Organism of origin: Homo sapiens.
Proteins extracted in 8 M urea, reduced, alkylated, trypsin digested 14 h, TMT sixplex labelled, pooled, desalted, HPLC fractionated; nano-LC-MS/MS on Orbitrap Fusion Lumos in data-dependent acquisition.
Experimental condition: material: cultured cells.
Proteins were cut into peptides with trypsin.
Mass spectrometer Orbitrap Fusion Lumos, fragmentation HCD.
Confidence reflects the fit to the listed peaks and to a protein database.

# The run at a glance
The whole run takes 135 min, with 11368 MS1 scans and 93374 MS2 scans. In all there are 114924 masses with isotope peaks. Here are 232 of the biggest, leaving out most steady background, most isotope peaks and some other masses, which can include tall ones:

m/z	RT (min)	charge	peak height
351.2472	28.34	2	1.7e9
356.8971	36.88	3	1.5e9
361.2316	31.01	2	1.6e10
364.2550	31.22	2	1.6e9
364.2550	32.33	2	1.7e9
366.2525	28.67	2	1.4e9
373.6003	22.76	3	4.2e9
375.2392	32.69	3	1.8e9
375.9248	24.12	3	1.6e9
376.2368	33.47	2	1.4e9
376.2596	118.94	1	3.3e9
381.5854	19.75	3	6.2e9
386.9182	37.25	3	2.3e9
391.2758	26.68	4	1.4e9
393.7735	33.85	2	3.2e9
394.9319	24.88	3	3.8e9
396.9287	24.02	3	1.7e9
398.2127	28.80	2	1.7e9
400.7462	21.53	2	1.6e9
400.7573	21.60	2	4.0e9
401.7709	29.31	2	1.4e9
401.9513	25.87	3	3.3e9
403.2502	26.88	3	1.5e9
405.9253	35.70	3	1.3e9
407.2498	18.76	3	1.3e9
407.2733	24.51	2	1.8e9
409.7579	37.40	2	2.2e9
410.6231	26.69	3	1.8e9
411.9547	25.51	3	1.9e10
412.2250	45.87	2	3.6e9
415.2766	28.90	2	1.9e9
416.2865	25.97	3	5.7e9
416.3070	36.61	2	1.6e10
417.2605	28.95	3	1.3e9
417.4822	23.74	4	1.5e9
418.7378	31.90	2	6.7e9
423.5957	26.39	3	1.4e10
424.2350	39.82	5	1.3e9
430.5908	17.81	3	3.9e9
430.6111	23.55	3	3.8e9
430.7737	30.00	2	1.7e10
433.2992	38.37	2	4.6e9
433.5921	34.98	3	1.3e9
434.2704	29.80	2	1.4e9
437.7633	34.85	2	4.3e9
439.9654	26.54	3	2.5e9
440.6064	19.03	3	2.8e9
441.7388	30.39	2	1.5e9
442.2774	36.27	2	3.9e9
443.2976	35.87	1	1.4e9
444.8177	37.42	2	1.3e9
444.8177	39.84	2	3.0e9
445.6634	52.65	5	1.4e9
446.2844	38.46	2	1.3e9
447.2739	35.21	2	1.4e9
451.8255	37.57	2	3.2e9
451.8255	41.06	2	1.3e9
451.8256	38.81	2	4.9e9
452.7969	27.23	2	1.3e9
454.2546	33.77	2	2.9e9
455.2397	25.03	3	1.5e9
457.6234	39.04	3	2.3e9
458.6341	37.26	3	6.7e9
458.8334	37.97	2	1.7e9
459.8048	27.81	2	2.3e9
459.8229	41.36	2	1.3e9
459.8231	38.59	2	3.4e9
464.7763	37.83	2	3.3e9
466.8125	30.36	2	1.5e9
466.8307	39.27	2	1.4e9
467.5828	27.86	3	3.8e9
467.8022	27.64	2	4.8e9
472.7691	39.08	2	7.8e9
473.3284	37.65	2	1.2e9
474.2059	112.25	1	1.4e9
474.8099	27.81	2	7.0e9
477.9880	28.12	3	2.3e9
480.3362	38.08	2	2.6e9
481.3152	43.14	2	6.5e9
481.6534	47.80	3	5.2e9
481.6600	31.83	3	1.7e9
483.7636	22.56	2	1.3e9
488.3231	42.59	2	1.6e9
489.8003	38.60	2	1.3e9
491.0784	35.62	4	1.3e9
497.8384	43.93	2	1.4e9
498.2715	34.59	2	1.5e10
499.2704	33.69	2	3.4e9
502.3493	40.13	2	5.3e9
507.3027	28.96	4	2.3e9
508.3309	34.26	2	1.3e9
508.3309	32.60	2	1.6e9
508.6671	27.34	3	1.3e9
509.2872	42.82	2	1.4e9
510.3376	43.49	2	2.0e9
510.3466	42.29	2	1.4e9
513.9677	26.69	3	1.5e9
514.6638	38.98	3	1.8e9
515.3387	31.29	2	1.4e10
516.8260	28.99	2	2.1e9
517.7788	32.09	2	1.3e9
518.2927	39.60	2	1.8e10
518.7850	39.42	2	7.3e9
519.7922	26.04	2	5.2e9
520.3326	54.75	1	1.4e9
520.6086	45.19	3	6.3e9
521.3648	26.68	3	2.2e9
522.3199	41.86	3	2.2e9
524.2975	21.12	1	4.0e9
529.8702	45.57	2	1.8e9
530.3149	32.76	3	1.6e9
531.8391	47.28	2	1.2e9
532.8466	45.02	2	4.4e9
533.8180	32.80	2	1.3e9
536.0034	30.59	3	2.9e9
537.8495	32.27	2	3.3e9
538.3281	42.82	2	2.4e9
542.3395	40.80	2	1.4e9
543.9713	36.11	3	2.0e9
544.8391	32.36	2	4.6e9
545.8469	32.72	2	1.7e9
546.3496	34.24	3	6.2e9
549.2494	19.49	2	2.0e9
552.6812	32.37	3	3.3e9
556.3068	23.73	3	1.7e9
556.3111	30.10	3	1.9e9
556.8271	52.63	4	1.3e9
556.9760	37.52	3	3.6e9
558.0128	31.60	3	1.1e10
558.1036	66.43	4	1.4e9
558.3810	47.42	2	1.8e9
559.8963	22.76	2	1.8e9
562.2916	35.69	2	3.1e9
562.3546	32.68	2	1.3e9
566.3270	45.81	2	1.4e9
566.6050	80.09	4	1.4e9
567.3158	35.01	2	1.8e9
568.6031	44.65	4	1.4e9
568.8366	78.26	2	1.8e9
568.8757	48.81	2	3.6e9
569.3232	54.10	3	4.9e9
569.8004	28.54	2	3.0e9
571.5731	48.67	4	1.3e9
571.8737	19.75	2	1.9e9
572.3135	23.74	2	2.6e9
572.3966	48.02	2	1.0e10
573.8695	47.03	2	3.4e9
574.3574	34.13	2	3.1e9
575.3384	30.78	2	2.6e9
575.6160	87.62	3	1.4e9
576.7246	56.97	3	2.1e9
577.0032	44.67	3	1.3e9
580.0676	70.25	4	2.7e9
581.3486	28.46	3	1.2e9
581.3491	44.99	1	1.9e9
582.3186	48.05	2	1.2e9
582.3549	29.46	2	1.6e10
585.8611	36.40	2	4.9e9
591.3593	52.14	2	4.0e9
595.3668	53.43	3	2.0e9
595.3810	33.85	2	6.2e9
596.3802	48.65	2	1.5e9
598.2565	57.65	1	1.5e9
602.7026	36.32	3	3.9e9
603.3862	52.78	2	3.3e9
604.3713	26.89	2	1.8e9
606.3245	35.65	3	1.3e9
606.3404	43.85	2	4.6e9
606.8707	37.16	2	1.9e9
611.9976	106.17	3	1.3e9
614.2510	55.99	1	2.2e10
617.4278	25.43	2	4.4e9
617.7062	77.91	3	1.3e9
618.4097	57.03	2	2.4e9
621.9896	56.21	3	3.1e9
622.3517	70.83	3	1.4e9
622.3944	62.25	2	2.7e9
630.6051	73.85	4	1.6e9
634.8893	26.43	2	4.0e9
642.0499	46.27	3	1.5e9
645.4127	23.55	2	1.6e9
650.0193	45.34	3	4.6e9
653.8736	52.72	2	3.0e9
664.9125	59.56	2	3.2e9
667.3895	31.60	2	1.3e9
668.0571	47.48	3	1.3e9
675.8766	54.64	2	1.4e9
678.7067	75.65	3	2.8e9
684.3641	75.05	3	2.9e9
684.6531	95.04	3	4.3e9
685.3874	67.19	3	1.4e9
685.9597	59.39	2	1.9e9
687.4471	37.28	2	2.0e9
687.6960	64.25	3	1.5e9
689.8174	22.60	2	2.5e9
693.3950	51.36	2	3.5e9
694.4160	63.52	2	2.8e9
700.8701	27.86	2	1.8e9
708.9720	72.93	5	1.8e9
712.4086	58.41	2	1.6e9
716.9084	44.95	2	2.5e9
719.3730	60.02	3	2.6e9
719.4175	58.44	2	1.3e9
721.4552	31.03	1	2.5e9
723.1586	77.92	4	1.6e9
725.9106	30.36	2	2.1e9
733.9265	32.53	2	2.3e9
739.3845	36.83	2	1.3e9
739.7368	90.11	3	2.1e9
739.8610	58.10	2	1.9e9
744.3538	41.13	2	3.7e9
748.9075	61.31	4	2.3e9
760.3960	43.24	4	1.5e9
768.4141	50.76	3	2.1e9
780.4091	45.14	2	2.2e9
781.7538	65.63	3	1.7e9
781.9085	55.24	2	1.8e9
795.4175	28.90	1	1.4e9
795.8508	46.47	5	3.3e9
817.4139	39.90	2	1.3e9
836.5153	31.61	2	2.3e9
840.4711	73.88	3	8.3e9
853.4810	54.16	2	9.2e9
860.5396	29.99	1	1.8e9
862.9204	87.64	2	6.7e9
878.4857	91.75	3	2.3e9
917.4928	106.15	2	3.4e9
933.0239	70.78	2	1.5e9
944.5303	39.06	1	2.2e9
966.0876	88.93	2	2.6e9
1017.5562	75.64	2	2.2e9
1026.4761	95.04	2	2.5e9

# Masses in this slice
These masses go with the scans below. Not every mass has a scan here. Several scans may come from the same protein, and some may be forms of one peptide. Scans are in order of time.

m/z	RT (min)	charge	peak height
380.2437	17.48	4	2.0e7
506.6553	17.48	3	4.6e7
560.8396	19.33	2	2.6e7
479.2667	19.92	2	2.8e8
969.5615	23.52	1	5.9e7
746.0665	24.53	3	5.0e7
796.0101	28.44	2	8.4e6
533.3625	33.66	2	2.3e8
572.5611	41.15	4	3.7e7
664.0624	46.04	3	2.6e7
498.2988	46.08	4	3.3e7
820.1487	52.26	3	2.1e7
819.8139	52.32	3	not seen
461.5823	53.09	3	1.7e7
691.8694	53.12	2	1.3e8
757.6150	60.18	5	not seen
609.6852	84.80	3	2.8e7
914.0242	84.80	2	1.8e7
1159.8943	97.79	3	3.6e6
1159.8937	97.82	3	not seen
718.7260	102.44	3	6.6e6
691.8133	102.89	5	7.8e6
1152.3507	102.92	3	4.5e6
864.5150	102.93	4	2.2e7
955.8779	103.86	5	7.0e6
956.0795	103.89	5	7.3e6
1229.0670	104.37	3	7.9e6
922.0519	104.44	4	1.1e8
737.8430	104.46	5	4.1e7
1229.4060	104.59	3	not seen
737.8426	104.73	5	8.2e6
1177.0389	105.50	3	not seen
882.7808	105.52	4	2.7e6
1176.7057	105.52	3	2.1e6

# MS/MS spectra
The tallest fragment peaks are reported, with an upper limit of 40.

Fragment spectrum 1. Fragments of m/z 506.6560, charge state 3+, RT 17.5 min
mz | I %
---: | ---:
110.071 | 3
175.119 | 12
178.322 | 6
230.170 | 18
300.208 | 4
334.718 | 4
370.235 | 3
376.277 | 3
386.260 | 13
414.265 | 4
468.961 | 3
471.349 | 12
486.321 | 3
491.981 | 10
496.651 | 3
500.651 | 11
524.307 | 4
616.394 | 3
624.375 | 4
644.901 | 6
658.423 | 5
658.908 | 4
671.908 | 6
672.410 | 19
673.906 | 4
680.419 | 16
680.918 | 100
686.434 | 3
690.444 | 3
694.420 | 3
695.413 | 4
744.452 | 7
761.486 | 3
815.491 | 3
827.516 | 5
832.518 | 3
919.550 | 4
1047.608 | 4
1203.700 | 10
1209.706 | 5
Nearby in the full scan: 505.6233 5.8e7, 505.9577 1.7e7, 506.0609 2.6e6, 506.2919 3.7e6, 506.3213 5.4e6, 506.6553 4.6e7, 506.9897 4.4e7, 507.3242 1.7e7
Peak labels: {"y1": 175.12, "y4": 690.44, "y5": 761.49, "y6": 832.52, "y7": 919.55, "y8": 1047.61, "y8 2+": 524.31, "y9 3+": 468.96, "b2": 471.35, "b3 2+": 300.21, "b4": 686.43, "y3-NH3": 616.39, "y5-NH3": 744.45, "y6-NH3": 815.49, "y9-NH3 2+": 694.42, "b4-H2O 2+": 334.72, "b5-H2O 2+": 370.24, "p-H2O 3+": 500.65, "whole tag": 230.17}
Likeliest peptide: IK[+229.1629]QSAAGTK[+229.1629]R, 99%
Protein: ATP-dependent 6-phosphofructokinase, muscle type (PFKM, P08237)

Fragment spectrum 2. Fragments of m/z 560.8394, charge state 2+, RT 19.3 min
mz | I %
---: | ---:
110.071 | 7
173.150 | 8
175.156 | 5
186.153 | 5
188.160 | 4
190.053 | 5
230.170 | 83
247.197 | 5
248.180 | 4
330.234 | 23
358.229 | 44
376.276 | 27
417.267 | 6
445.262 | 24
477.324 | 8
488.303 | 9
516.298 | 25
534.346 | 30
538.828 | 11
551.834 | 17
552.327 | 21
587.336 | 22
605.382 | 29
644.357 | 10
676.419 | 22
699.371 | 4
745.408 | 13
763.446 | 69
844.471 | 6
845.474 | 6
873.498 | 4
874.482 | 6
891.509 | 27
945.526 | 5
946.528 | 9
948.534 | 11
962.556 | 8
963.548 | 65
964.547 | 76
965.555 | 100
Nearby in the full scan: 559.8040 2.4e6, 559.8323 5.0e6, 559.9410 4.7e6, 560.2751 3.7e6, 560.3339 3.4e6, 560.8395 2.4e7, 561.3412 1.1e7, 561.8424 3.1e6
Peak labels: {"y1": 376.28, "y2": 477.32, "y3": 534.35, "y4": 605.38, "y5": 676.42, "y6": 763.45, "b1": 358.23, "b2": 445.26, "b3": 516.30, "b4": 587.34, "b5": 644.36, "b6": 745.41, "a1": 330.23, "a2": 417.27, "a3": 488.30, "p-H2O 2+": 551.83, "p-NH3 2+": 552.33, "whole tag": 230.17}
Likeliest peptide: [+229.1629]-QSAAGTK[+229.1629], 99%
Protein: ATP-dependent 6-phosphofructokinase, muscle type (PFKM, P08237)

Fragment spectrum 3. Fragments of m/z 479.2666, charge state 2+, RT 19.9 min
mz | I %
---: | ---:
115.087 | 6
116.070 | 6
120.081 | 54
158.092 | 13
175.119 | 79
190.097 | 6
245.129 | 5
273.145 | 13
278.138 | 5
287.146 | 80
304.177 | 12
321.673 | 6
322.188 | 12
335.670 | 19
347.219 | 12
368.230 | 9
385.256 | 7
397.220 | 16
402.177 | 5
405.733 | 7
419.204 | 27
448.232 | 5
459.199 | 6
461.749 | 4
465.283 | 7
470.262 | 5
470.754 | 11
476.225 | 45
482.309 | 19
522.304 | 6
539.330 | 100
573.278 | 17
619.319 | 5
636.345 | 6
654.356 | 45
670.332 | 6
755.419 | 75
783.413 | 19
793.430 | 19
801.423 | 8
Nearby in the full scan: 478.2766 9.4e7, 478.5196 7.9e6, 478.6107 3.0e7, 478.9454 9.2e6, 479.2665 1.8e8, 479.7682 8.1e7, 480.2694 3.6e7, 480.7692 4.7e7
Peak labels: no ion series assigned
Likeliest peptide: not identified

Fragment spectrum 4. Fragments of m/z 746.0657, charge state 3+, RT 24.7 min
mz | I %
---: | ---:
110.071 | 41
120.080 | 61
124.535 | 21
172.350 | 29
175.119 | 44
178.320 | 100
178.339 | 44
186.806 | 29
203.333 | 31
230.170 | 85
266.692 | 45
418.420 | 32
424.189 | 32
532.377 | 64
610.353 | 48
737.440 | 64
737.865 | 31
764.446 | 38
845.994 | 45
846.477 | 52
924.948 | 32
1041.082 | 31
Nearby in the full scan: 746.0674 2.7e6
Peak labels: no ion series assigned
Likeliest peptide: none found

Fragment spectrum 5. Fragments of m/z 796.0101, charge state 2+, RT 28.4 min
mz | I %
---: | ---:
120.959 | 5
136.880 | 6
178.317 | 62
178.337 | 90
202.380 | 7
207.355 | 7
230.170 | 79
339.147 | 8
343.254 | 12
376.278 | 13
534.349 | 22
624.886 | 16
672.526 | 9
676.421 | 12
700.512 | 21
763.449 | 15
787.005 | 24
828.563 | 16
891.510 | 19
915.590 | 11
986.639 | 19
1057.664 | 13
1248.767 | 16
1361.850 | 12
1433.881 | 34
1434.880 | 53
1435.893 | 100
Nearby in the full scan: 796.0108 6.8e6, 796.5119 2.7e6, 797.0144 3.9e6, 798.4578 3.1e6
Relative to scan 2, the neutral mass is about 470.34 Da heavier. Recurring here: scan 2's y1, y3, y5 and y6. Moved by the same mass: scan 2's b1 to 828.56 (b3 here), b3 to 986.64 (b5 here), b4 to 1057.66 (b6 here).
Peak labels: {"y1": 376.28, "y3": 534.35, "y5": 676.42, "y6": 763.45, "y7": 891.51, "y8": 1248.77, "y8 2+": 624.89, "b1": 343.25, "b2": 700.51, "b3": 828.56, "b5": 986.64, "b6": 1057.66, "p-H2O 2+": 787.01, "whole tag": 230.17}
Likeliest peptide: [+229.1629]-IK[+229.1629]QSAAGTK[+229.1629], 99%
Protein: ATP-dependent 6-phosphofructokinase, muscle type (PFKM, P08237)

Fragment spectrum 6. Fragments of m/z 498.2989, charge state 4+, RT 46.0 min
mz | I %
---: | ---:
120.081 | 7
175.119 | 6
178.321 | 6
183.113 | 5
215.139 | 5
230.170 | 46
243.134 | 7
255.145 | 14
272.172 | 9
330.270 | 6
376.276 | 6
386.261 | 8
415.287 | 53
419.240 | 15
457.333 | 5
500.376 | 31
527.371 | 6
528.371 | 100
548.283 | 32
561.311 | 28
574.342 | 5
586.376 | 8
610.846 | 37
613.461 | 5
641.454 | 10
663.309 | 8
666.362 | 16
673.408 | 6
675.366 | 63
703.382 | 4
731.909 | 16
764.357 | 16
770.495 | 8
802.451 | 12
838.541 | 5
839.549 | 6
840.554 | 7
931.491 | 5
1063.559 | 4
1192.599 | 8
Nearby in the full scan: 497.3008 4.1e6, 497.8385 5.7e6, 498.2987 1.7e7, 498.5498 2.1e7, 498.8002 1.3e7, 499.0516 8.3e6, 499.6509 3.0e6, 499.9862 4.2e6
Peak labels: {"y1": 175.12, "y2": 272.17, "y3": 419.24, "y4": 548.28, "y5": 663.31, "y6": 764.36, "y7 2+": 561.31, "y8 2+": 610.85, "y9 2+": 675.37, "y10 2+": 731.91, "b2": 415.29, "b3": 528.37, "b4": 641.45, "b5": 770.50, "y2-NH3": 255.15, "y9-H2O 2+": 666.36, "a1": 330.27, "a3": 500.38, "a4": 613.46, "internal-IE-CO": 215.14, "internal-IE": 243.13, "internal-VK[+229.1629]": 457.33, "internal-K[+229.1629]TD": 574.34, "internal-EVK[+229.1629]": 586.38, "internal-VK[+229.1629]TD": 673.41, "internal-K[+229.1629]TDE": 703.38, "imm F": 120.08, "whole tag": 230.17}
Likeliest peptide: K[+229.1629]GLIEVK[+229.1629]TDEFPR, 99%
Protein: Acetyl-CoA acetyltransferase, cytosolic (ACAT2, Q9BWD1)

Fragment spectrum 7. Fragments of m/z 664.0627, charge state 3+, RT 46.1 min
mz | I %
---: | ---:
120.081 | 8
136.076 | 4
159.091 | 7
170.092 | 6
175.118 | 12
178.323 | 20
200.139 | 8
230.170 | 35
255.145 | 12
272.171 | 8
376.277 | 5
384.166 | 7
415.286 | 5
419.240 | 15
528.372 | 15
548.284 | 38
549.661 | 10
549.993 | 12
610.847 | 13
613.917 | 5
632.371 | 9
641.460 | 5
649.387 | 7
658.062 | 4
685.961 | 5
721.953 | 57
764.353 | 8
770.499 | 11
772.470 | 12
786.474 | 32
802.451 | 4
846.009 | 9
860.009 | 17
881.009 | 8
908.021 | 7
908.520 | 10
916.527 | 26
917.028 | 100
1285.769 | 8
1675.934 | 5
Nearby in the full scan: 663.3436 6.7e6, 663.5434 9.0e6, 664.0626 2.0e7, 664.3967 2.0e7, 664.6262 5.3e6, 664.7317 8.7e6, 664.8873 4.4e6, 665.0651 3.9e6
The same neutral mass as scan 6, at another charge and at about the same time. A modification may sit on another residue here, which would move the fragments between the two sites. Shared peaks include that scan's b4, b5, y1, y2, y3, y4, y6 and y8 2+.
Peak labels: {"y1": 175.12, "y2": 272.17, "y3": 419.24, "y4": 548.28, "y6": 764.35, "y8 2+": 610.85, "b2": 415.29, "b3": 528.37, "b4": 641.46, "b5": 770.50, "b7 2+": 613.92, "b9 2+": 721.95, "b10 2+": 786.47, "b11 2+": 860.01, "y2-NH3": 255.15, "p-H2O 3+": 658.06, "imm F": 120.08, "whole tag": 230.17}
Likeliest peptide: [+229.1629]-KGLIEVK[+229.1629]TDEFPR, 85%; else K[+229.1629]GLIEVK[+229.1629]TDEFPR, 15%
Protein: Acetyl-CoA acetyltransferase, cytosolic (ACAT2, Q9BWD1)

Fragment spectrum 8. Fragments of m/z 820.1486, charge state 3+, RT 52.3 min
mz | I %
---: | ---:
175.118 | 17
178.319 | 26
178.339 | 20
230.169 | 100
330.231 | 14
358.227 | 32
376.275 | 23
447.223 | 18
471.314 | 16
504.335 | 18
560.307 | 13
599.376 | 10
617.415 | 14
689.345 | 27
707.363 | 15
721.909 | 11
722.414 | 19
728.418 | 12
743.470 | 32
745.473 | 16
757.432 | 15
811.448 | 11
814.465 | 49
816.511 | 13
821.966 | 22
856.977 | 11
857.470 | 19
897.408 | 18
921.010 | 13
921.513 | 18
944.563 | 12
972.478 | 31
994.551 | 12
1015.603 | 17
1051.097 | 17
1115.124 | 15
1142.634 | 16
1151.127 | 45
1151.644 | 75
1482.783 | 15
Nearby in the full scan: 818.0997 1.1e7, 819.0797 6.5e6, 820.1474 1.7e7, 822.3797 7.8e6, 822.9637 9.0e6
Peak labels: {"y1": 376.28, "y2": 504.34, "y3": 617.42, "y4": 745.47, "y5": 816.51, "y6": 944.56, "y7": 1015.60, "y9 2+": 743.47, "b1": 358.23, "b2": 471.31, "b3": 599.38, "b4": 728.42, "b6": 972.48, "b8 2+": 721.91, "b9 2+": 757.43, "b11 2+": 856.98, "b12 2+": 921.01, "y12-NH3 2+": 921.51, "a1": 330.23, "whole tag": 230.17, "b8 2+ M+1": 722.41}
Likeliest peptide: [+229.1629]-QLQEEDLK[+229.1629]AQAQLQK[+229.1629] with an M+1 precursor, 99%
Protein: Coiled-coil domain-containing protein 50 (CCDC50, Q8IVM0)

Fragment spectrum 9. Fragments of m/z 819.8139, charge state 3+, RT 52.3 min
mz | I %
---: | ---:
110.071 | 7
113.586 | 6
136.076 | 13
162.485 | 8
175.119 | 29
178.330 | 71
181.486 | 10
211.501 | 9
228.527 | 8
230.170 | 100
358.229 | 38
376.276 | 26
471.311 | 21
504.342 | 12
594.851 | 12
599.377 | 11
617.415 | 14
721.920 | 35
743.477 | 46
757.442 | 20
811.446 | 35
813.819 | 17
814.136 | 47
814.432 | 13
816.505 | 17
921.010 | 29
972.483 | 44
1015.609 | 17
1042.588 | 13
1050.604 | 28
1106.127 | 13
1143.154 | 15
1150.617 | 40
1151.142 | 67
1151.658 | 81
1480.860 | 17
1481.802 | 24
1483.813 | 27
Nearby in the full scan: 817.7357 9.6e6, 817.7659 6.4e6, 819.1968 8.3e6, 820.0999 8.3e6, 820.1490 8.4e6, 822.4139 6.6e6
Peak labels: {"y1": 376.28, "y2": 504.34, "y3": 617.42, "y5": 816.51, "y7": 1015.61, "y9 2+": 743.48, "y14 2+": 1050.60, "b1": 358.23, "b2": 471.31, "b3": 599.38, "b6": 972.48, "b8 2+": 721.92, "b9 2+": 757.44, "b12 2+": 921.01, "p-H2O 3+": 813.82, "p-NH3 3+": 814.14, "whole tag": 230.17}
Likeliest peptide: [+229.1629]-QLQEEDLK[+229.1629]AQAQLQK[+229.1629], 99%
Protein: Coiled-coil domain-containing protein 50 (CCDC50, Q8IVM0)

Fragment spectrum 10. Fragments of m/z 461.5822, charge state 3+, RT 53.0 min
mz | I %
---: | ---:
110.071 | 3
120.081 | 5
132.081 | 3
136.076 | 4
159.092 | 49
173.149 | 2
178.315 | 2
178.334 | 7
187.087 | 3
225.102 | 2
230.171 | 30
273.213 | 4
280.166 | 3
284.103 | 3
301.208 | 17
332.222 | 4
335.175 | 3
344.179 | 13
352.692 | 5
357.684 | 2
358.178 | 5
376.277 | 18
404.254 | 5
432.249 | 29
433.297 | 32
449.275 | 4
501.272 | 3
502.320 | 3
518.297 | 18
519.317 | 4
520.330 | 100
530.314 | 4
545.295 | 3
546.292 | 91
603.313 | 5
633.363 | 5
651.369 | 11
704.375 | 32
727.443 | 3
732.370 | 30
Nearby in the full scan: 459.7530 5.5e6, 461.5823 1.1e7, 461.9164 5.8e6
Peak labels: {"y1": 376.28, "y2": 433.30, "y3": 520.33, "y4": 651.37, "b1": 301.21, "b2": 432.25, "b3": 546.29, "b4": 732.37, "y3-H2O": 502.32, "y4-H2O": 633.36, "a1": 273.21, "a2": 404.25, "a3": 518.30, "a4": 704.38, "imm W": 159.09, "whole tag": 230.17}
Likeliest peptide: [+229.1629]-AMNWMSGK[+229.1629], 99%
Protein: ATP-dependent 6-phosphofructokinase, muscle type (PFKM, P08237)

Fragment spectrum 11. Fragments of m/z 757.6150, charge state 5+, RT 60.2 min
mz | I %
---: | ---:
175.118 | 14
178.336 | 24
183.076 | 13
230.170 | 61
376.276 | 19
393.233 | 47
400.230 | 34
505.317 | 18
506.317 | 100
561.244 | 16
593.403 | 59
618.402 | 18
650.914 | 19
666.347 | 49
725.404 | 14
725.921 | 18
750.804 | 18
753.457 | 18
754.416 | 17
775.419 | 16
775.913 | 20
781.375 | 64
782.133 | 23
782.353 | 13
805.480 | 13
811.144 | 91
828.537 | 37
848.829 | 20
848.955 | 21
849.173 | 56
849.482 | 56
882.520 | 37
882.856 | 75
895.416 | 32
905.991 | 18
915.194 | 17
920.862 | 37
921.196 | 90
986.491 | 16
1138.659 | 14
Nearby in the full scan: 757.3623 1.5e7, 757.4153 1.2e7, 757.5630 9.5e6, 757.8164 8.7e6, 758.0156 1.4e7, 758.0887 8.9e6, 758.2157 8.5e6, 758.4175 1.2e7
Peak labels: no ion series assigned
Likeliest peptide: no confident match

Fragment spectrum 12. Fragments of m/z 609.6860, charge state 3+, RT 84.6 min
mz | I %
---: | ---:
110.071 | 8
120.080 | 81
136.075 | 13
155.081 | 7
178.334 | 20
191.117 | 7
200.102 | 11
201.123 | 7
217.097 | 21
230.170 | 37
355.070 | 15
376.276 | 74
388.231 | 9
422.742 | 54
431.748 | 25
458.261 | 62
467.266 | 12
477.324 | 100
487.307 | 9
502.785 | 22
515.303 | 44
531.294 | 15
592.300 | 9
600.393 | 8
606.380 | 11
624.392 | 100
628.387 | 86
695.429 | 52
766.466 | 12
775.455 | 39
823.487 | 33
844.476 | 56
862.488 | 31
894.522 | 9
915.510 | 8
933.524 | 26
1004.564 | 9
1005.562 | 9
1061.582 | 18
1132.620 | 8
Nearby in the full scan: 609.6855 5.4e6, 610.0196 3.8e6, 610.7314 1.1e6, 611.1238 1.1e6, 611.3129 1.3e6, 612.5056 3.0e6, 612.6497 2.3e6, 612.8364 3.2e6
Peak labels: {"y1": 376.28, "y2": 477.32, "y3": 624.39, "y4": 695.43, "y5": 766.47, "y6": 823.49, "y7": 894.52, "b3": 515.30, "b4": 628.39, "b5": 775.46, "b6": 862.49, "b7": 933.52, "b8": 1004.56, "b9": 1061.58, "b10": 1132.62, "y3-H2O": 606.38, "b6-H2O": 844.48, "b7-H2O": 915.51, "a3": 487.31, "a4": 600.39, "internal-AAG": 200.10, "imm F": 120.08, "whole tag": 230.17, "b8 M+1": 1005.56}
Likeliest peptide: [+229.1629]-VGEIFSAAGAAFTK[+229.1629], 99%
Protein: BPTF-associated chromatin complex component 1 (BACC1, Q8IXM2)

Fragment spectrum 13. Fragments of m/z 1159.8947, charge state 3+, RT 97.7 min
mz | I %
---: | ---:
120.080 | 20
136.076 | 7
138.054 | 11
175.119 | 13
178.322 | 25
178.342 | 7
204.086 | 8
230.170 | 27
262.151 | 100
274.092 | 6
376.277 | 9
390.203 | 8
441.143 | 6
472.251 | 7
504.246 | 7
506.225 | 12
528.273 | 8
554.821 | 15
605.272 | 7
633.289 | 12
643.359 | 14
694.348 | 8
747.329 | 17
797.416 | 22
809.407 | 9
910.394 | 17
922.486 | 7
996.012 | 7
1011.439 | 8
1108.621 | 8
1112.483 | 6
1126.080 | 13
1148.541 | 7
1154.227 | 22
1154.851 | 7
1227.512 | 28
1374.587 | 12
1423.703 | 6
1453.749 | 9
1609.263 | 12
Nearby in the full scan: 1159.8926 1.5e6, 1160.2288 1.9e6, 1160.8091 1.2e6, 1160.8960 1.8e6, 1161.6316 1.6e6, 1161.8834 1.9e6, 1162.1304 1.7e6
Peak labels: {"y1": 175.12, "y2": 262.15, "y6": 694.35, "y8": 1108.62, "y8 2+": 554.82, "y11": 1453.75, "y14 2+": 922.49, "y15 2+": 996.01, "y17 2+": 1126.08, "b1": 390.20, "b2": 504.25, "b3": 633.29, "b4": 747.33, "b5": 910.39, "b6": 1011.44, "b7": 1112.48, "b8": 1227.51, "b9": 1374.59, "p-NH3 3+": 1154.23, "imm F": 120.08, "imm Y": 136.08, "whole tag": 230.17}
Likeliest peptide: [+229.1629]-C[+57.0215]NENYTTDFIFNLYSEEGK[+229.1629]GIFDSR, 99%
Protein: ATP-dependent 6-phosphofructokinase, muscle type (PFKM, P08237)

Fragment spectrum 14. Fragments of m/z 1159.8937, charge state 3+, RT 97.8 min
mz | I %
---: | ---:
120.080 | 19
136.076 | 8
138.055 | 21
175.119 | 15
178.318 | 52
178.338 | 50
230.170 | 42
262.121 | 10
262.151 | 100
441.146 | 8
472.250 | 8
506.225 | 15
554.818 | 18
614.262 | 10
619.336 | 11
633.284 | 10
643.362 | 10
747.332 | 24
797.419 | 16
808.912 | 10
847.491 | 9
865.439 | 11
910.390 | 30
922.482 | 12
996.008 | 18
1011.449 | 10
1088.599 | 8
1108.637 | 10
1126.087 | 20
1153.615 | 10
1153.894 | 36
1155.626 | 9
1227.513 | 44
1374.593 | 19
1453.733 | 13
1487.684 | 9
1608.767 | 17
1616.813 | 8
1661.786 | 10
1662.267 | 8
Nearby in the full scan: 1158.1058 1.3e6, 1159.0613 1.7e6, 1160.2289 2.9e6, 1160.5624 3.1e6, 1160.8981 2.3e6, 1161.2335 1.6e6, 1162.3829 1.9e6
Same precursor as scan 13 and at about the same time. Recurring here: that scan's y1, y2, y8, y8 2+, y11, y14 2+, y15 2+ and y17 2+.
Peak labels: {"y1": 175.12, "y2": 262.15, "y8": 1108.64, "y8 2+": 554.82, "y9 2+": 619.34, "y11": 1453.73, "y12": 1616.81, "y12 2+": 808.91, "y13 2+": 865.44, "y14 2+": 922.48, "y15 2+": 996.01, "y17 2+": 1126.09, "b3": 633.28, "b4": 747.33, "b5": 910.39, "b6": 1011.45, "b8": 1227.51, "b9": 1374.59, "b10": 1487.68, "b23 2+": 1608.77, "p-H2O 3+": 1153.89, "internal-FN": 262.12, "imm F": 120.08, "imm Y": 136.08, "whole tag": 230.17}
Likeliest peptide: [+229.1629]-C[+57.0215]NENYTTDFIFNLYSEEGK[+229.1629]GIFDSR, 99%
Protein: ATP-dependent 6-phosphofructokinase, muscle type (PFKM, P08237)

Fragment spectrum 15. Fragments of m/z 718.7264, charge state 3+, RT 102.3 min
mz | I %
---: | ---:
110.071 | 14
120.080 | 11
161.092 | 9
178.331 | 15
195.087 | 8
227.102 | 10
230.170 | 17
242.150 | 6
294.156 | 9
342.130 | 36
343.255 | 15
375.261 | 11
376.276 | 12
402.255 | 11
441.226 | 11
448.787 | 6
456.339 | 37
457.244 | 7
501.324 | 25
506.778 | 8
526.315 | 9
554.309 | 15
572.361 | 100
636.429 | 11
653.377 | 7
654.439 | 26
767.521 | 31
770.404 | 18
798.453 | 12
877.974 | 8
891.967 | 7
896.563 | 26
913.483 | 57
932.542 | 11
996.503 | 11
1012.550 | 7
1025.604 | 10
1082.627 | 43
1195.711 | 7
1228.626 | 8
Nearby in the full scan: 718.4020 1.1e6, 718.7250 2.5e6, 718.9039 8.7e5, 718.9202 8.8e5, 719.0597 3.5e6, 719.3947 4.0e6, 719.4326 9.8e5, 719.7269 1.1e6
Peak labels: {"y2": 161.09, "b2": 402.26, "b3": 501.32, "b4": 572.36, "b6": 798.45, "b7": 913.48, "b8": 1012.55, "b10": 1228.63, "internal-GHV": 294.16, "internal-PED": 342.13, "internal-FGHV": 441.23, "imm H": 110.07, "imm F": 120.08, "whole tag": 230.17}
Likeliest peptide: [+229.1629]-ATVAPEDVSEVIFGHVLAA, 90%
Protein: Acetyl-CoA acetyltransferase, cytosolic (ACAT2, Q9BWD1)

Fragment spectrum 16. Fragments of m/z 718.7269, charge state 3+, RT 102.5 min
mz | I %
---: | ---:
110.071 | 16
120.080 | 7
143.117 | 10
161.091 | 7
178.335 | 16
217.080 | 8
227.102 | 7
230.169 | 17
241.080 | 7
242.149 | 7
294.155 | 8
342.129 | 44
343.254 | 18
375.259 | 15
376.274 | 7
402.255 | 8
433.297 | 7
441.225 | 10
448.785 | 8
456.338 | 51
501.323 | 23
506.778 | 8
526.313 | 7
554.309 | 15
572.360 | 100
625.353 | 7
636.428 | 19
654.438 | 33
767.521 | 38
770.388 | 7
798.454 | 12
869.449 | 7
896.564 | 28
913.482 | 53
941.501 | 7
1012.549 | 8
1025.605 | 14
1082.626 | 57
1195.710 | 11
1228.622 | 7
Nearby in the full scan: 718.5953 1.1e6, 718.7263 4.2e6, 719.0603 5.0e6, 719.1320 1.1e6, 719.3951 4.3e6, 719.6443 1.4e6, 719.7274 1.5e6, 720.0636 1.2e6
The same precursor as scan 15 and at about the same time. Recurring here: scan 15's b2, b3, b4, b6, b7, b8, b10 and y2.
Peak labels: {"y2": 161.09, "b2": 402.26, "b3": 501.32, "b4": 572.36, "b6": 798.45, "b7": 913.48, "b8": 1012.55, "b10": 1228.62, "internal-GHV": 294.16, "internal-PED": 342.13, "internal-FGHV": 441.23, "imm H": 110.07, "imm F": 120.08, "whole tag": 230.17}
Likeliest peptide: [+229.1629]-ATVAPEDVSEVIFGHVLAA, 90%
Protein: Acetyl-CoA acetyltransferase, cytosolic (ACAT2, Q9BWD1)

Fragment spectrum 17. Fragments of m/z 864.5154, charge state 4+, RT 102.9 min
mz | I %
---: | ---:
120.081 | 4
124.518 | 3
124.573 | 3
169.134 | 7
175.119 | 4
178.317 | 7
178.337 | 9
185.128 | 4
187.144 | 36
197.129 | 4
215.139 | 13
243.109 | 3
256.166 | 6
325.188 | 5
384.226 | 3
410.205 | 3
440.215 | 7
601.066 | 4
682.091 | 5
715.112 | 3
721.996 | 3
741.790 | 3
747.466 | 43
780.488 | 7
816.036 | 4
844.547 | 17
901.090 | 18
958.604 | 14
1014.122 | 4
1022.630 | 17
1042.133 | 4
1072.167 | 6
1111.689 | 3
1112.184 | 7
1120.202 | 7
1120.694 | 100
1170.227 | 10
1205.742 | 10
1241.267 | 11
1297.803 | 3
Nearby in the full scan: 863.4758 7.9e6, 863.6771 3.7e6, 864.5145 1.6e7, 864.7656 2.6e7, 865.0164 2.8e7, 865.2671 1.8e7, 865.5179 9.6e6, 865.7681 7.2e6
Peak labels: {"y1": 175.12, "y8 2+": 722.00, "y10 2+": 816.04, "y11 2+": 844.55, "y12 2+": 901.09, "y12 3+": 601.07, "y13 2+": 958.60, "y14 2+": 1022.63, "y14 3+": 682.09, "y15 2+": 1072.17, "y15 3+": 715.11, "y16 2+": 1120.69, "y16 3+": 747.47, "y17 2+": 1170.23, "y17 3+": 780.49, "y18 2+": 1205.74, "y19 2+": 1241.27, "y20 2+": 1297.80, "b2": 215.14, "y14-NH3 2+": 1014.12, "y16-H2O 2+": 1111.69, "y16-NH3 2+": 1112.18, "b2-H2O": 197.13, "a2": 187.14, "internal-AL": 185.13, "internal-NGA": 243.11, "internal-ALA": 256.17, "internal-PVQ": 325.19, "internal-PVQD": 440.22, "imm F": 120.08}
Likeliest peptide: TIIGSFNGALAAVPVQDLGSTVIK[+229.1629]EVLK[+229.1629]R, 99%
Protein: Acetyl-CoA acetyltransferase, cytosolic (ACAT2, Q9BWD1)

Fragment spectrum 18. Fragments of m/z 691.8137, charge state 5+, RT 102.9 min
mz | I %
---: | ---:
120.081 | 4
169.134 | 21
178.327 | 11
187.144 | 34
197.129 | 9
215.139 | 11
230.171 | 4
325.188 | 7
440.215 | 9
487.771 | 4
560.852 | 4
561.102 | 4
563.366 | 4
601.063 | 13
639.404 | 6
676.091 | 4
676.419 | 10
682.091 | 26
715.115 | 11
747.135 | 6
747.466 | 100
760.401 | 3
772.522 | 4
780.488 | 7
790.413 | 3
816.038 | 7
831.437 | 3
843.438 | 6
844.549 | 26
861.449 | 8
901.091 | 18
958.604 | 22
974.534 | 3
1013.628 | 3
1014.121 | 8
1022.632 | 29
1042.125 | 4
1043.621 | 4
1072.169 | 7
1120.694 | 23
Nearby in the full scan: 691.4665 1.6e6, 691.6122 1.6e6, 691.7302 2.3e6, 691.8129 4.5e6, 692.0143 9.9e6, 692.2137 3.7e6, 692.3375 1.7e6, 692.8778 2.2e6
The same neutral mass as scan 17, at another charge and at about the same time. Recurring here: that scan's y13 2+, y14 2+, y14 3+, y15 2+, y15 3+, y16 2+, y16 3+ and y17 3+.
Peak labels: {"y9 2+": 772.52, "y10 2+": 816.04, "y11 2+": 844.55, "y11 3+": 563.37, "y12 2+": 901.09, "y12 3+": 601.06, "y13 2+": 958.60, "y13 3+": 639.40, "y14 2+": 1022.63, "y14 3+": 682.09, "y15 2+": 1072.17, "y15 3+": 715.12, "y16 2+": 1120.69, "y16 3+": 747.47, "y17 3+": 780.49, "b2": 215.14, "b8": 790.41, "b9": 861.45, "b10": 974.53, "y14-H2O 2+": 1013.63, "y14-NH3 2+": 1014.12, "b2-H2O": 197.13, "b9-H2O": 843.44, "a2": 187.14, "internal-PVQ": 325.19, "internal-PVQD": 440.22, "imm F": 120.08, "whole tag": 230.17}
Likeliest peptide: TIIGSFNGALAAVPVQDLGSTVIK[+229.1629]EVLK[+229.1629]R, 90%
Protein: Acetyl-CoA acetyltransferase, cytosolic (ACAT2, Q9BWD1)

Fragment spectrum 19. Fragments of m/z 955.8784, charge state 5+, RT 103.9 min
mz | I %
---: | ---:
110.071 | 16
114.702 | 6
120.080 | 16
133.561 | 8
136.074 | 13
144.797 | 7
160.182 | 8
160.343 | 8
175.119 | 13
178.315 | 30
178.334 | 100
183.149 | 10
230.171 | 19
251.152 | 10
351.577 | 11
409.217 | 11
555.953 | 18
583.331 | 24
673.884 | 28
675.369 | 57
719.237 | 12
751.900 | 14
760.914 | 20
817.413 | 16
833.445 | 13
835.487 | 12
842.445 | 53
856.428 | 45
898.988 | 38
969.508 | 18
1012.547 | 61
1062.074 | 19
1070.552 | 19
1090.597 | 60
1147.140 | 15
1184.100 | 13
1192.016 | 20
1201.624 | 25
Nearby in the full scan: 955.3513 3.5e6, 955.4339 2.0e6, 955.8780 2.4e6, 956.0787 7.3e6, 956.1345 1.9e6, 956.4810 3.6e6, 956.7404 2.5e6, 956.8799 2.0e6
Peak labels: {"y1": 175.12, "y5": 583.33, "y8": 856.43, "y9": 969.51, "y10": 1070.55, "y22 2+": 1192.02, "b5": 817.41, "b8 2+": 673.88, "b10 2+": 760.91, "b11 2+": 842.45, "b12 2+": 898.99, "b14 2+": 1012.55, "b15 2+": 1062.07, "b16 2+": 1090.60, "b17 2+": 1147.14, "b10-H2O 2+": 751.90, "b11-H2O 2+": 833.45, "internal-LH": 251.15, "internal-SALH": 409.22, "imm H": 110.07, "imm F": 120.08, "imm Y": 136.07, "whole tag": 230.17}
Likeliest peptide: [+229.1629]-ITDEEATK[+229.1629]SSYLNIVGLVGSIDNDFC[+57.0215]GTDMTIGTDSALHR with an M+1 precursor, 90%
Protein: ATP-dependent 6-phosphofructokinase, muscle type (PFKM, P08237)

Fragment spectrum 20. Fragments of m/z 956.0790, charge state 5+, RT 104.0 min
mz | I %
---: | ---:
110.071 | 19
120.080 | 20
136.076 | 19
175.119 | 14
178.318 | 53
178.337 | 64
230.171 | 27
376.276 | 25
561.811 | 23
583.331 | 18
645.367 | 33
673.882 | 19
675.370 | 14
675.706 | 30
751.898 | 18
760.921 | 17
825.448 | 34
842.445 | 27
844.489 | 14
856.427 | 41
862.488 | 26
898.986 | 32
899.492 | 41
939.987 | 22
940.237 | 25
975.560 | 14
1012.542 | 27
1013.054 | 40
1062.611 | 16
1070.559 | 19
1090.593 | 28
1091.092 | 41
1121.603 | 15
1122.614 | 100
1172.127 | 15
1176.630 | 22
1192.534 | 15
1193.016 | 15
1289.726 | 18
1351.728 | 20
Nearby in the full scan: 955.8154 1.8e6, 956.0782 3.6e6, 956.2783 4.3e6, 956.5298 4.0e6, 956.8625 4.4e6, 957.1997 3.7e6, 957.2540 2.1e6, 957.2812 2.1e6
Peak labels: {"y1": 175.12, "y5": 583.33, "y8": 856.43, "y10": 1070.56, "b8 2+": 673.88, "b11 2+": 842.45, "b12 2+": 898.99, "b14 2+": 1012.54, "b16 2+": 1090.59, "imm H": 110.07, "imm F": 120.08, "imm Y": 136.08, "whole tag": 230.17, "b12 2+ M+1": 899.49, "b16 2+ M+1": 1091.09}
Likeliest peptide: [+229.1629]-ITDEEATK[+229.1629]SSYLNIVGLVGSIDNDFC[+57.0215]GTDMTIGTDSALHR with an M+2 precursor, 90%
Protein: ATP-dependent 6-phosphofructokinase, muscle type (PFKM, P08237)

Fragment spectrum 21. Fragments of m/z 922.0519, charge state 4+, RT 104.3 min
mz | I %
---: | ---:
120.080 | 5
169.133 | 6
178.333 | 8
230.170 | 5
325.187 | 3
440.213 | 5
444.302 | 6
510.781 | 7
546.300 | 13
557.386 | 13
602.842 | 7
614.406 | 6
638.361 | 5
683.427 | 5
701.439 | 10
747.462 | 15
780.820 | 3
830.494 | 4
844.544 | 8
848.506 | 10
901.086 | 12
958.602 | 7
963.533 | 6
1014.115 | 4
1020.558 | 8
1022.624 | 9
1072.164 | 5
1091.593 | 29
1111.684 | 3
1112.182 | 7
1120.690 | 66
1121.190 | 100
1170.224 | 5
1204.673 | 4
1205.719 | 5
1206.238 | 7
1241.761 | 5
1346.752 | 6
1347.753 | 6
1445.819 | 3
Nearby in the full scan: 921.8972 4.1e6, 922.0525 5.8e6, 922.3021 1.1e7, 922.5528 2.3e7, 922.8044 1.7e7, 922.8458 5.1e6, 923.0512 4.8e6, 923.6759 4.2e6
Relative to scan 17, the neutral mass is about 230.15 Da heavier. The peaks in common include that scan's y11 2+, y12 2+, y13 2+, y14 2+, y15 2+, y16 2+, y16 3+ and y17 2+.
Peak labels: {"y11 2+": 844.54, "y12 2+": 901.09, "y13 2+": 958.60, "y14 2+": 1022.62, "y15 2+": 1072.16, "y16 2+": 1120.69, "y16 3+": 747.46, "y17 2+": 1170.22, "b2": 444.30, "b3": 557.39, "b4": 614.41, "b5": 701.44, "b6": 848.51, "b7": 963.53, "b8": 1020.56, "b9": 1091.59, "b10": 1204.67, "b12": 1346.75, "b13": 1445.82, "y14-NH3 2+": 1014.12, "y16-H2O 2+": 1111.68, "y16-NH3 2+": 1112.18, "b5-H2O": 683.43, "b6-H2O": 830.49, "internal-PVQ": 325.19, "internal-PVQD": 440.21, "imm F": 120.08, "whole tag": 230.17, "y16 2+ M+1": 1121.19, "b12 M+1": 1347.75}
Likeliest peptide: [+229.1629]-TIIGSFN[+0.9840]GALAAVPVQDLGSTVIK[+229.1629]EVLK[+229.1629]R, 99%
Protein: Acetyl-CoA acetyltransferase, cytosolic (ACAT2, Q9BWD1)

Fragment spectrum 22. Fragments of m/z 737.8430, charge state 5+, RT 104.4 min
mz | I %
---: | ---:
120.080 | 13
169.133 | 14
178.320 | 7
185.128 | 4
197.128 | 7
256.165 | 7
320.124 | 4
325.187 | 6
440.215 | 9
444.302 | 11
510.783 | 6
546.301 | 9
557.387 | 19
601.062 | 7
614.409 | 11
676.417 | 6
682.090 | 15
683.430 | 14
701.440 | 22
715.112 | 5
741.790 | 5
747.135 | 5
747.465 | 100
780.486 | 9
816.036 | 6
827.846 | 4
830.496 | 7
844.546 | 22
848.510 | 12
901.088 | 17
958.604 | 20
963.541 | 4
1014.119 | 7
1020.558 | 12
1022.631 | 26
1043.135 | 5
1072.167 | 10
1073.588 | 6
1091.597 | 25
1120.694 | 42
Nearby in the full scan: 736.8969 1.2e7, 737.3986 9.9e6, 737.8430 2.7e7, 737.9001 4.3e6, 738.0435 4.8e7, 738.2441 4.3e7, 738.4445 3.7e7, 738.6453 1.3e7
The same neutral mass as scan 21, at another charge and at about the same time. Shared peaks include scan 21's b9, y11 2+, y12 2+, y13 2+, y14 2+, y15 2+, y16 2+ and y16 3+.
Peak labels: {"y10 2+": 816.04, "y11 2+": 844.55, "y12 2+": 901.09, "y12 3+": 601.06, "y13 2+": 958.60, "y14 2+": 1022.63, "y14 3+": 682.09, "y15 2+": 1072.17, "y15 3+": 715.11, "y16 2+": 1120.69, "y16 3+": 747.47, "y17 3+": 780.49, "y19 3+": 827.85, "b2": 444.30, "b3": 557.39, "b4": 614.41, "b5": 701.44, "b6": 848.51, "b7": 963.54, "b8": 1020.56, "b9": 1091.60, "y14-NH3 2+": 1014.12, "b5-H2O": 683.43, "b6-H2O": 830.50, "b9-H2O": 1073.59, "internal-VP-CO": 169.13, "internal-AL": 185.13, "internal-VP": 197.13, "internal-ALA": 256.17, "internal-FN[+0.9840]G": 320.12, "internal-PVQ": 325.19, "internal-PVQD": 440.22, "imm F": 120.08}
Likeliest peptide: [+229.1629]-TIIGSFN[+0.9840]GALAAVPVQDLGSTVIK[+229.1629]EVLK[+229.1629]R, 98%
Protein: Acetyl-CoA acetyltransferase, cytosolic (ACAT2, Q9BWD1)

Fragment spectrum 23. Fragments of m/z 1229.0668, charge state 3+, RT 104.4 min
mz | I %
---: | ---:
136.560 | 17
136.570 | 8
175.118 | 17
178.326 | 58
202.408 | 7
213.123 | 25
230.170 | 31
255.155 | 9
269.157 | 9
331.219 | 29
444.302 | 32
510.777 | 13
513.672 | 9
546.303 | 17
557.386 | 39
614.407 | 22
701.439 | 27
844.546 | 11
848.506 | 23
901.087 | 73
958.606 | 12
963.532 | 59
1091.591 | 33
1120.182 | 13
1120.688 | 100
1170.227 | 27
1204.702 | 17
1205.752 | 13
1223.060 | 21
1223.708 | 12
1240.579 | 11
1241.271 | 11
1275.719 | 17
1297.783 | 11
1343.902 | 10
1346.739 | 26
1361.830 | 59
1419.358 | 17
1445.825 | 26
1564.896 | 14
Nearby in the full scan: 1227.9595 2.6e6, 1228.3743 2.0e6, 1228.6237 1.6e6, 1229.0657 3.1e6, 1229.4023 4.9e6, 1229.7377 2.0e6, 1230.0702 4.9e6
Same neutral mass as scan 22, in a different charge state and at about the same time. Shared peaks include that scan's b5, b6, b7, b9, y11 2+, y12 2+, y13 2+ and y16 2+.
Peak labels: {"y1": 175.12, "y7": 1343.90, "y11 2+": 844.55, "y12 2+": 901.09, "y13 2+": 958.61, "y16 2+": 1120.69, "y17 2+": 1170.23, "y18 2+": 1205.75, "y19 2+": 1241.27, "y20 2+": 1297.78, "y22 2+": 1361.83, "y23 2+": 1419.36, "y26 2+": 1564.90, "b1": 331.22, "b2": 444.30, "b3": 557.39, "b4": 614.41, "b5": 701.44, "b6": 848.51, "b7": 963.53, "b9": 1091.59, "b11": 1275.72, "b12": 1346.74, "b13": 1445.83, "p-H2O 3+": 1223.06, "whole tag": 230.17}
Likeliest peptide: [+229.1629]-TIIGSFN[+0.9840]GALAAVPVQDLGSTVIK[+229.1629]EVLK[+229.1629]R, 99%
Protein: Acetyl-CoA acetyltransferase, cytosolic (ACAT2, Q9BWD1)

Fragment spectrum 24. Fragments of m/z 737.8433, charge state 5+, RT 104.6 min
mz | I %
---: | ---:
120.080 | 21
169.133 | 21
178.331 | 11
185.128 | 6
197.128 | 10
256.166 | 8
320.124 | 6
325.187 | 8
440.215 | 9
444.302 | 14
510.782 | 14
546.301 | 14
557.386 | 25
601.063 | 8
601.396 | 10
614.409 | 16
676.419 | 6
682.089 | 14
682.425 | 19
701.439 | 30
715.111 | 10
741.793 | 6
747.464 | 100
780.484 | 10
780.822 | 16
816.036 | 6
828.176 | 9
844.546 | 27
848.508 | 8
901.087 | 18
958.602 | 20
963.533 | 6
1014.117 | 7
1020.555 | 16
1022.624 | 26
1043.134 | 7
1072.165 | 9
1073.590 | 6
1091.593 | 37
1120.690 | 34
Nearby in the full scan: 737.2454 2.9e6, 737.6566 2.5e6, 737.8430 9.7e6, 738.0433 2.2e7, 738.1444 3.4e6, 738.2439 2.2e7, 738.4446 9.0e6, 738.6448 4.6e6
The same precursor as scan 22 and at about the same time. Shared peaks include scan 22's y13 2+, y14 2+, y14 3+, y15 2+, y15 3+, y16 2+, y16 3+ and y17 3+.
Peak labels: {"y10 2+": 816.04, "y11 2+": 844.55, "y12 2+": 901.09, "y12 3+": 601.06, "y13 2+": 958.60, "y14 2+": 1022.62, "y14 3+": 682.09, "y15 2+": 1072.17, "y15 3+": 715.11, "y16 2+": 1120.69, "y16 3+": 747.46, "y17 3+": 780.48, "b2": 444.30, "b3": 557.39, "b4": 614.41, "b5": 701.44, "b6": 848.51, "b7": 963.53, "b8": 1020.56, "b9": 1091.59, "y14-NH3 2+": 1014.12, "b9-H2O": 1073.59, "internal-VP-CO": 169.13, "internal-AL": 185.13, "internal-VP": 197.13, "internal-ALA": 256.17, "internal-FN[+0.9840]G": 320.12, "internal-PVQ": 325.19, "internal-PVQD": 440.22, "imm F": 120.08, "y12 3+ M+1": 601.40, "y14 3+ M+1": 682.43, "y17 3+ M+1": 780.82}
Likeliest peptide: [+229.1629]-TIIGSFN[+0.9840]GALAAVPVQDLGSTVIK[+229.1629]EVLK[+229.1629]R, 98%
Protein: Acetyl-CoA acetyltransferase, cytosolic (ACAT2, Q9BWD1)

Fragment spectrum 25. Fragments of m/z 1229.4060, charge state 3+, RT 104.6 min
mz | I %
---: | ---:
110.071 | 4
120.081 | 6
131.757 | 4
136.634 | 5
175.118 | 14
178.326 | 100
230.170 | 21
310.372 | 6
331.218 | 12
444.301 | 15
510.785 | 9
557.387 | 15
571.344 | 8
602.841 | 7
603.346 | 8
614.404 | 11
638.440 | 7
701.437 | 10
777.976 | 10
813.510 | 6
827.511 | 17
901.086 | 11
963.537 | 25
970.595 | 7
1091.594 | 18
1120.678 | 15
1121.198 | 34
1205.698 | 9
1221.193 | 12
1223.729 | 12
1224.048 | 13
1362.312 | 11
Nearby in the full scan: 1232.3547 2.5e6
Peak labels: {"y1": 175.12, "y12 2+": 901.09, "y16 2+": 1120.68, "b1": 331.22, "b2": 444.30, "b3": 557.39, "b4": 614.40, "b5": 701.44, "b7": 963.54, "b9": 1091.59, "imm F": 120.08, "whole tag": 230.17}
Likeliest peptide: [+229.1629]-TIIGSFN[+0.9840]GALAAVPVQDLGSTVIK[+229.1629]EVLK[+229.1629]R with an M+1 precursor, 90%
Protein: Acetyl-CoA acetyltransferase, cytosolic (ACAT2, Q9BWD1)

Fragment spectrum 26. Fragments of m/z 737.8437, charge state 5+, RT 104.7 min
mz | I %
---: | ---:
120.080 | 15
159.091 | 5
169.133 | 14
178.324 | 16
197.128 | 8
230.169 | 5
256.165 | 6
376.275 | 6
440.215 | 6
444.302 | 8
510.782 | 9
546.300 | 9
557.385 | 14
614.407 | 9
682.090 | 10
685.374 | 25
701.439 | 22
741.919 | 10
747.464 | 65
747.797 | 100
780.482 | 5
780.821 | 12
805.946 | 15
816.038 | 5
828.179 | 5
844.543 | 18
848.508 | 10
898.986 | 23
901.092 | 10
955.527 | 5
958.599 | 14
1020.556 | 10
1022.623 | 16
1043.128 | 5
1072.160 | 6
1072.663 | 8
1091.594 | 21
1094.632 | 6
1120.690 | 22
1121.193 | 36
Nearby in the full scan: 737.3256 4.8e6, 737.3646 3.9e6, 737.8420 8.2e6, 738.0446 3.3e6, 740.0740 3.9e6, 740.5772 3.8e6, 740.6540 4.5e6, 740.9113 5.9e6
Same precursor as scan 24 and at about the same time. Shared peaks include scan 24's y12 2+, y13 2+, y14 2+, y14 3+, y15 2+, y16 2+, y16 3+ and y17 3+.
Peak labels: {"y10 2+": 816.04, "y11 2+": 844.54, "y12 2+": 901.09, "y13 2+": 958.60, "y14 2+": 1022.62, "y14 3+": 682.09, "y15 2+": 1072.16, "y16 2+": 1120.69, "y16 3+": 747.46, "y17 3+": 780.48, "b2": 444.30, "b3": 557.39, "b4": 614.41, "b5": 701.44, "b6": 848.51, "b8": 1020.56, "b9": 1091.59, "internal-VP-CO": 169.13, "internal-VP": 197.13, "internal-ALA": 256.17, "internal-PVQD": 440.22, "imm F": 120.08, "whole tag": 230.17, "y16 3+ M+1": 747.80, "y17 3+ M+1": 780.82, "y15 2+ M+1": 1072.66, "y16 2+ M+1": 1121.19}
Likeliest peptide: [+229.1629]-TIIGSFN[+0.9840]GALAAVPVQDLGSTVIK[+229.1629]EVLK[+229.1629]R, 90%
Protein: Acetyl-CoA acetyltransferase, cytosolic (ACAT2, Q9BWD1)

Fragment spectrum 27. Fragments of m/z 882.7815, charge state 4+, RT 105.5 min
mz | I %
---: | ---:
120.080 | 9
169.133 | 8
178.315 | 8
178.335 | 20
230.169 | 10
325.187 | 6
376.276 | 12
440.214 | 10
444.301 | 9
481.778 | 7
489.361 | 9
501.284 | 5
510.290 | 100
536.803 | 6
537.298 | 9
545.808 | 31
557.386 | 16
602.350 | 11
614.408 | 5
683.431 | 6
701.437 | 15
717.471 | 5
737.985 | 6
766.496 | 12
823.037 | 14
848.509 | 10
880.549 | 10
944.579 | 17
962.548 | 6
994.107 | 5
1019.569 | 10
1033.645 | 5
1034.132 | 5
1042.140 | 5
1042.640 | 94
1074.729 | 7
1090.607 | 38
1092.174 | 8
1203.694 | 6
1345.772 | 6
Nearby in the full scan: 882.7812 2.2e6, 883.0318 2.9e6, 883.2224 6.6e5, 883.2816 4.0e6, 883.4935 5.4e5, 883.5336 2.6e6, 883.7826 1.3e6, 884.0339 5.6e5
Compared with scan 21, the neutral mass is about 157.08 Da lighter. The peaks in common include scan 21's b2, b3, b4, b5 and b6.
Peak labels: {"y1": 376.28, "y2": 489.36, "y4": 717.47, "y5": 1074.73, "y9 2+": 737.99, "y10 2+": 766.50, "y11 2+": 823.04, "y12 2+": 880.55, "y13 2+": 944.58, "y14 2+": 994.11, "y15 2+": 1042.64, "y16 2+": 1092.17, "b2": 444.30, "b3": 557.39, "b4": 614.41, "b5": 701.44, "b6": 848.51, "b7": 962.55, "b8": 1019.57, "b9": 1090.61, "b10": 1203.69, "b12": 1345.77, "y15-H2O 2+": 1033.65, "y15-NH3 2+": 1034.13, "b5-H2O": 683.43, "internal-PVQ": 325.19, "internal-PVQD": 440.21, "imm F": 120.08, "whole tag": 230.17}
Likeliest peptide: [+229.1629]-TIIGSFNGALAAVPVQDLGSTVIK[+229.1629]EVLK[+229.1629], 99%
Protein: Acetyl-CoA acetyltransferase, cytosolic (ACAT2, Q9BWD1)

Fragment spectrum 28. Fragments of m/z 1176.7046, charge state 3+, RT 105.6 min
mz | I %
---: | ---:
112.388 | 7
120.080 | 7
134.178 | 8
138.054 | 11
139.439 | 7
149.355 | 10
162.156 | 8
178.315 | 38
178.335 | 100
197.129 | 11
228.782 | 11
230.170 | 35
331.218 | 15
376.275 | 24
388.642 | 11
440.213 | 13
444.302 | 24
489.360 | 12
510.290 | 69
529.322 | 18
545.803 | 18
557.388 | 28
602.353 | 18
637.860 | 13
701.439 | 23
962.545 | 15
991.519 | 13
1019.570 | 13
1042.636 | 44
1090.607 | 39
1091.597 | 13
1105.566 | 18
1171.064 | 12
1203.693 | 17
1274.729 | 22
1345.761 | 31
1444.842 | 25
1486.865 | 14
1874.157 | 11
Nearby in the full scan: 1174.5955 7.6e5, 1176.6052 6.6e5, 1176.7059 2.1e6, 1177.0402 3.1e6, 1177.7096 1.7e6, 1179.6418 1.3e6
Same neutral mass as scan 27, in a different charge state and at about the same time. The peaks in common include scan 27's b7, b8, b9, b10, b12, y1, y2 and y15 2+.
Peak labels: {"y1": 376.28, "y2": 489.36, "y15 2+": 1042.64, "b1": 331.22, "b2": 444.30, "b3": 557.39, "b5": 701.44, "b7": 962.55, "b8": 1019.57, "b9": 1090.61, "b10": 1203.69, "b11": 1274.73, "b12": 1345.76, "b13": 1444.84, "internal-VP": 197.13, "internal-PVQD": 440.21, "imm F": 120.08, "whole tag": 230.17}
Likeliest peptide: [+229.1629]-TIIGSFNGALAAVPVQDLGSTVIK[+229.1629]EVLK[+229.1629], 90%
Protein: Acetyl-CoA acetyltransferase, cytosolic (ACAT2, Q9BWD1)

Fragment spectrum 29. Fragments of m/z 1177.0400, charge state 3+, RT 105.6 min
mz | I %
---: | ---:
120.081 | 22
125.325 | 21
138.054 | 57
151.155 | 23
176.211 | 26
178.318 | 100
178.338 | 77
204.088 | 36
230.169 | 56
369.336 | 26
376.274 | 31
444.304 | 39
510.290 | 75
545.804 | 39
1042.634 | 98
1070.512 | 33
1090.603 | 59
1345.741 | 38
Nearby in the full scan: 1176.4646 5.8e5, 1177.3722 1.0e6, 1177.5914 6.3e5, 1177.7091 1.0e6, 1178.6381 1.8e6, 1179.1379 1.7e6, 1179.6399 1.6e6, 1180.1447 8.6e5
Peak labels: {"y1": 376.27, "y15 2+": 1042.63, "b9": 1090.60, "imm F": 120.08, "whole tag": 230.17}
Likeliest peptide: [+229.1629]-TIIGSFNGALAAVPVQDLGSTVIK[+229.1629]EVLK[+229.1629] with an M+1 precursor, 60%
Protein: Acetyl-CoA acetyltransferase, cytosolic (ACAT2, Q9BWD1), if the peptide is right

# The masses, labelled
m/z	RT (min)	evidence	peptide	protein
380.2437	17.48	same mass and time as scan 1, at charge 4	IK[+229.1629]QSAAGTK[+229.1629]R	PFKM
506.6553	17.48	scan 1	IK[+229.1629]QSAAGTK[+229.1629]R	PFKM
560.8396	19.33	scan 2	[+229.1629]-QSAAGTK[+229.1629]	PFKM
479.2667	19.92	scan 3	unknown	-
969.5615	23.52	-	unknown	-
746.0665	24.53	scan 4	unknown	-
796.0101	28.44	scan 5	[+229.1629]-IK[+229.1629]QSAAGTK[+229.1629]	PFKM
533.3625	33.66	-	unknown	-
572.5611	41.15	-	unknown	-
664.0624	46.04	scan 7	[+229.1629]-KGLIEVK[+229.1629]TDEFPR (site uncertain)	ACAT2
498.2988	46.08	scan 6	K[+229.1629]GLIEVK[+229.1629]TDEFPR	ACAT2
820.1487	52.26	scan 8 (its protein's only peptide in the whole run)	[+229.1629]-QLQEEDLK[+229.1629]AQAQLQK[+229.1629] with an M+1 precursor	CCDC50 (rests on one peptide)
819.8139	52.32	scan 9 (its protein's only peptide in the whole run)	[+229.1629]-QLQEEDLK[+229.1629]AQAQLQK[+229.1629]	CCDC50 (rests on one peptide)
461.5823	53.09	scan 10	[+229.1629]-AMNWMSGK[+229.1629]	PFKM
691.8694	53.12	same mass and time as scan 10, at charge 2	[+229.1629]-AMNWMSGK[+229.1629]	PFKM
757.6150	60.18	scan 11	unknown	-
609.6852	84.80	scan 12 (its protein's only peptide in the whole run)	[+229.1629]-VGEIFSAAGAAFTK[+229.1629]	BACC1 (rests on one peptide)
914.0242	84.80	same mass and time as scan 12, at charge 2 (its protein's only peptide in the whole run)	[+229.1629]-VGEIFSAAGAAFTK[+229.1629]	BACC1 (rests on one peptide)
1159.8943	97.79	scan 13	[+229.1629]-C[+57.0215]NENYTTDFIFNLYSEEGK[+229.1629]GIFDSR	PFKM
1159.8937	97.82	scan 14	[+229.1629]-C[+57.0215]NENYTTDFIFNLYSEEGK[+229.1629]GIFDSR	PFKM
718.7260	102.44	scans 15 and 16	[+229.1629]-ATVAPEDVSEVIFGHVLAA	ACAT2
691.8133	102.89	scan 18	TIIGSFNGALAAVPVQDLGSTVIK[+229.1629]EVLK[+229.1629]R	ACAT2
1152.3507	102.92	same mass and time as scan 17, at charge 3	TIIGSFNGALAAVPVQDLGSTVIK[+229.1629]EVLK[+229.1629]R	ACAT2
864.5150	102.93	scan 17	TIIGSFNGALAAVPVQDLGSTVIK[+229.1629]EVLK[+229.1629]R	ACAT2
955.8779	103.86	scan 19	[+229.1629]-ITDEEATK[+229.1629]SSYLNIVGLVGSIDNDFC[+57.0215]GTDMTIGTDSALHR with an M+1 precursor	PFKM
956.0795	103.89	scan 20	[+229.1629]-ITDEEATK[+229.1629]SSYLNIVGLVGSIDNDFC[+57.0215]GTDMTIGTDSALHR with an M+2 precursor	PFKM
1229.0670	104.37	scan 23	[+229.1629]-TIIGSFN[+0.9840]GALAAVPVQDLGSTVIK[+229.1629]EVLK[+229.1629]R	ACAT2
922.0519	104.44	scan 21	[+229.1629]-TIIGSFN[+0.9840]GALAAVPVQDLGSTVIK[+229.1629]EVLK[+229.1629]R	ACAT2
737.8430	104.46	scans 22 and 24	[+229.1629]-TIIGSFN[+0.9840]GALAAVPVQDLGSTVIK[+229.1629]EVLK[+229.1629]R	ACAT2
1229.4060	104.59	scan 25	[+229.1629]-TIIGSFN[+0.9840]GALAAVPVQDLGSTVIK[+229.1629]EVLK[+229.1629]R with an M+1 precursor	ACAT2
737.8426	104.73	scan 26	[+229.1629]-TIIGSFN[+0.9840]GALAAVPVQDLGSTVIK[+229.1629]EVLK[+229.1629]R	ACAT2
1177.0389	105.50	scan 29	[+229.1629]-TIIGSFNGALAAVPVQDLGSTVIK[+229.1629]EVLK[+229.1629] with an M+1 precursor (uncertain)	ACAT2, if the peptide is right
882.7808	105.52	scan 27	[+229.1629]-TIIGSFNGALAAVPVQDLGSTVIK[+229.1629]EVLK[+229.1629]	ACAT2
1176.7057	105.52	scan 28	[+229.1629]-TIIGSFNGALAAVPVQDLGSTVIK[+229.1629]EVLK[+229.1629]	ACAT2

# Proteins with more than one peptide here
- Scans 1, 2, 5, 10, 13, 14, 19 and 20: 6 peptides of ATP-dependent 6-phosphofructokinase, muscle type (PFKM, P08237). These scans cover residues 145-184, 556-565, 631-655 and 683-690 of its 780 residues.
- Scans 6, 7, 15, 16, 17, 18, 21, 22, 23, 24, 25, 26, 27 and 28: 4 peptides of Acetyl-CoA acetyltransferase, cytosolic (ACAT2, Q9BWD1). These scans cover residues 16-63 and 211-223 of its 397 residues. Scan 29 may belong here too.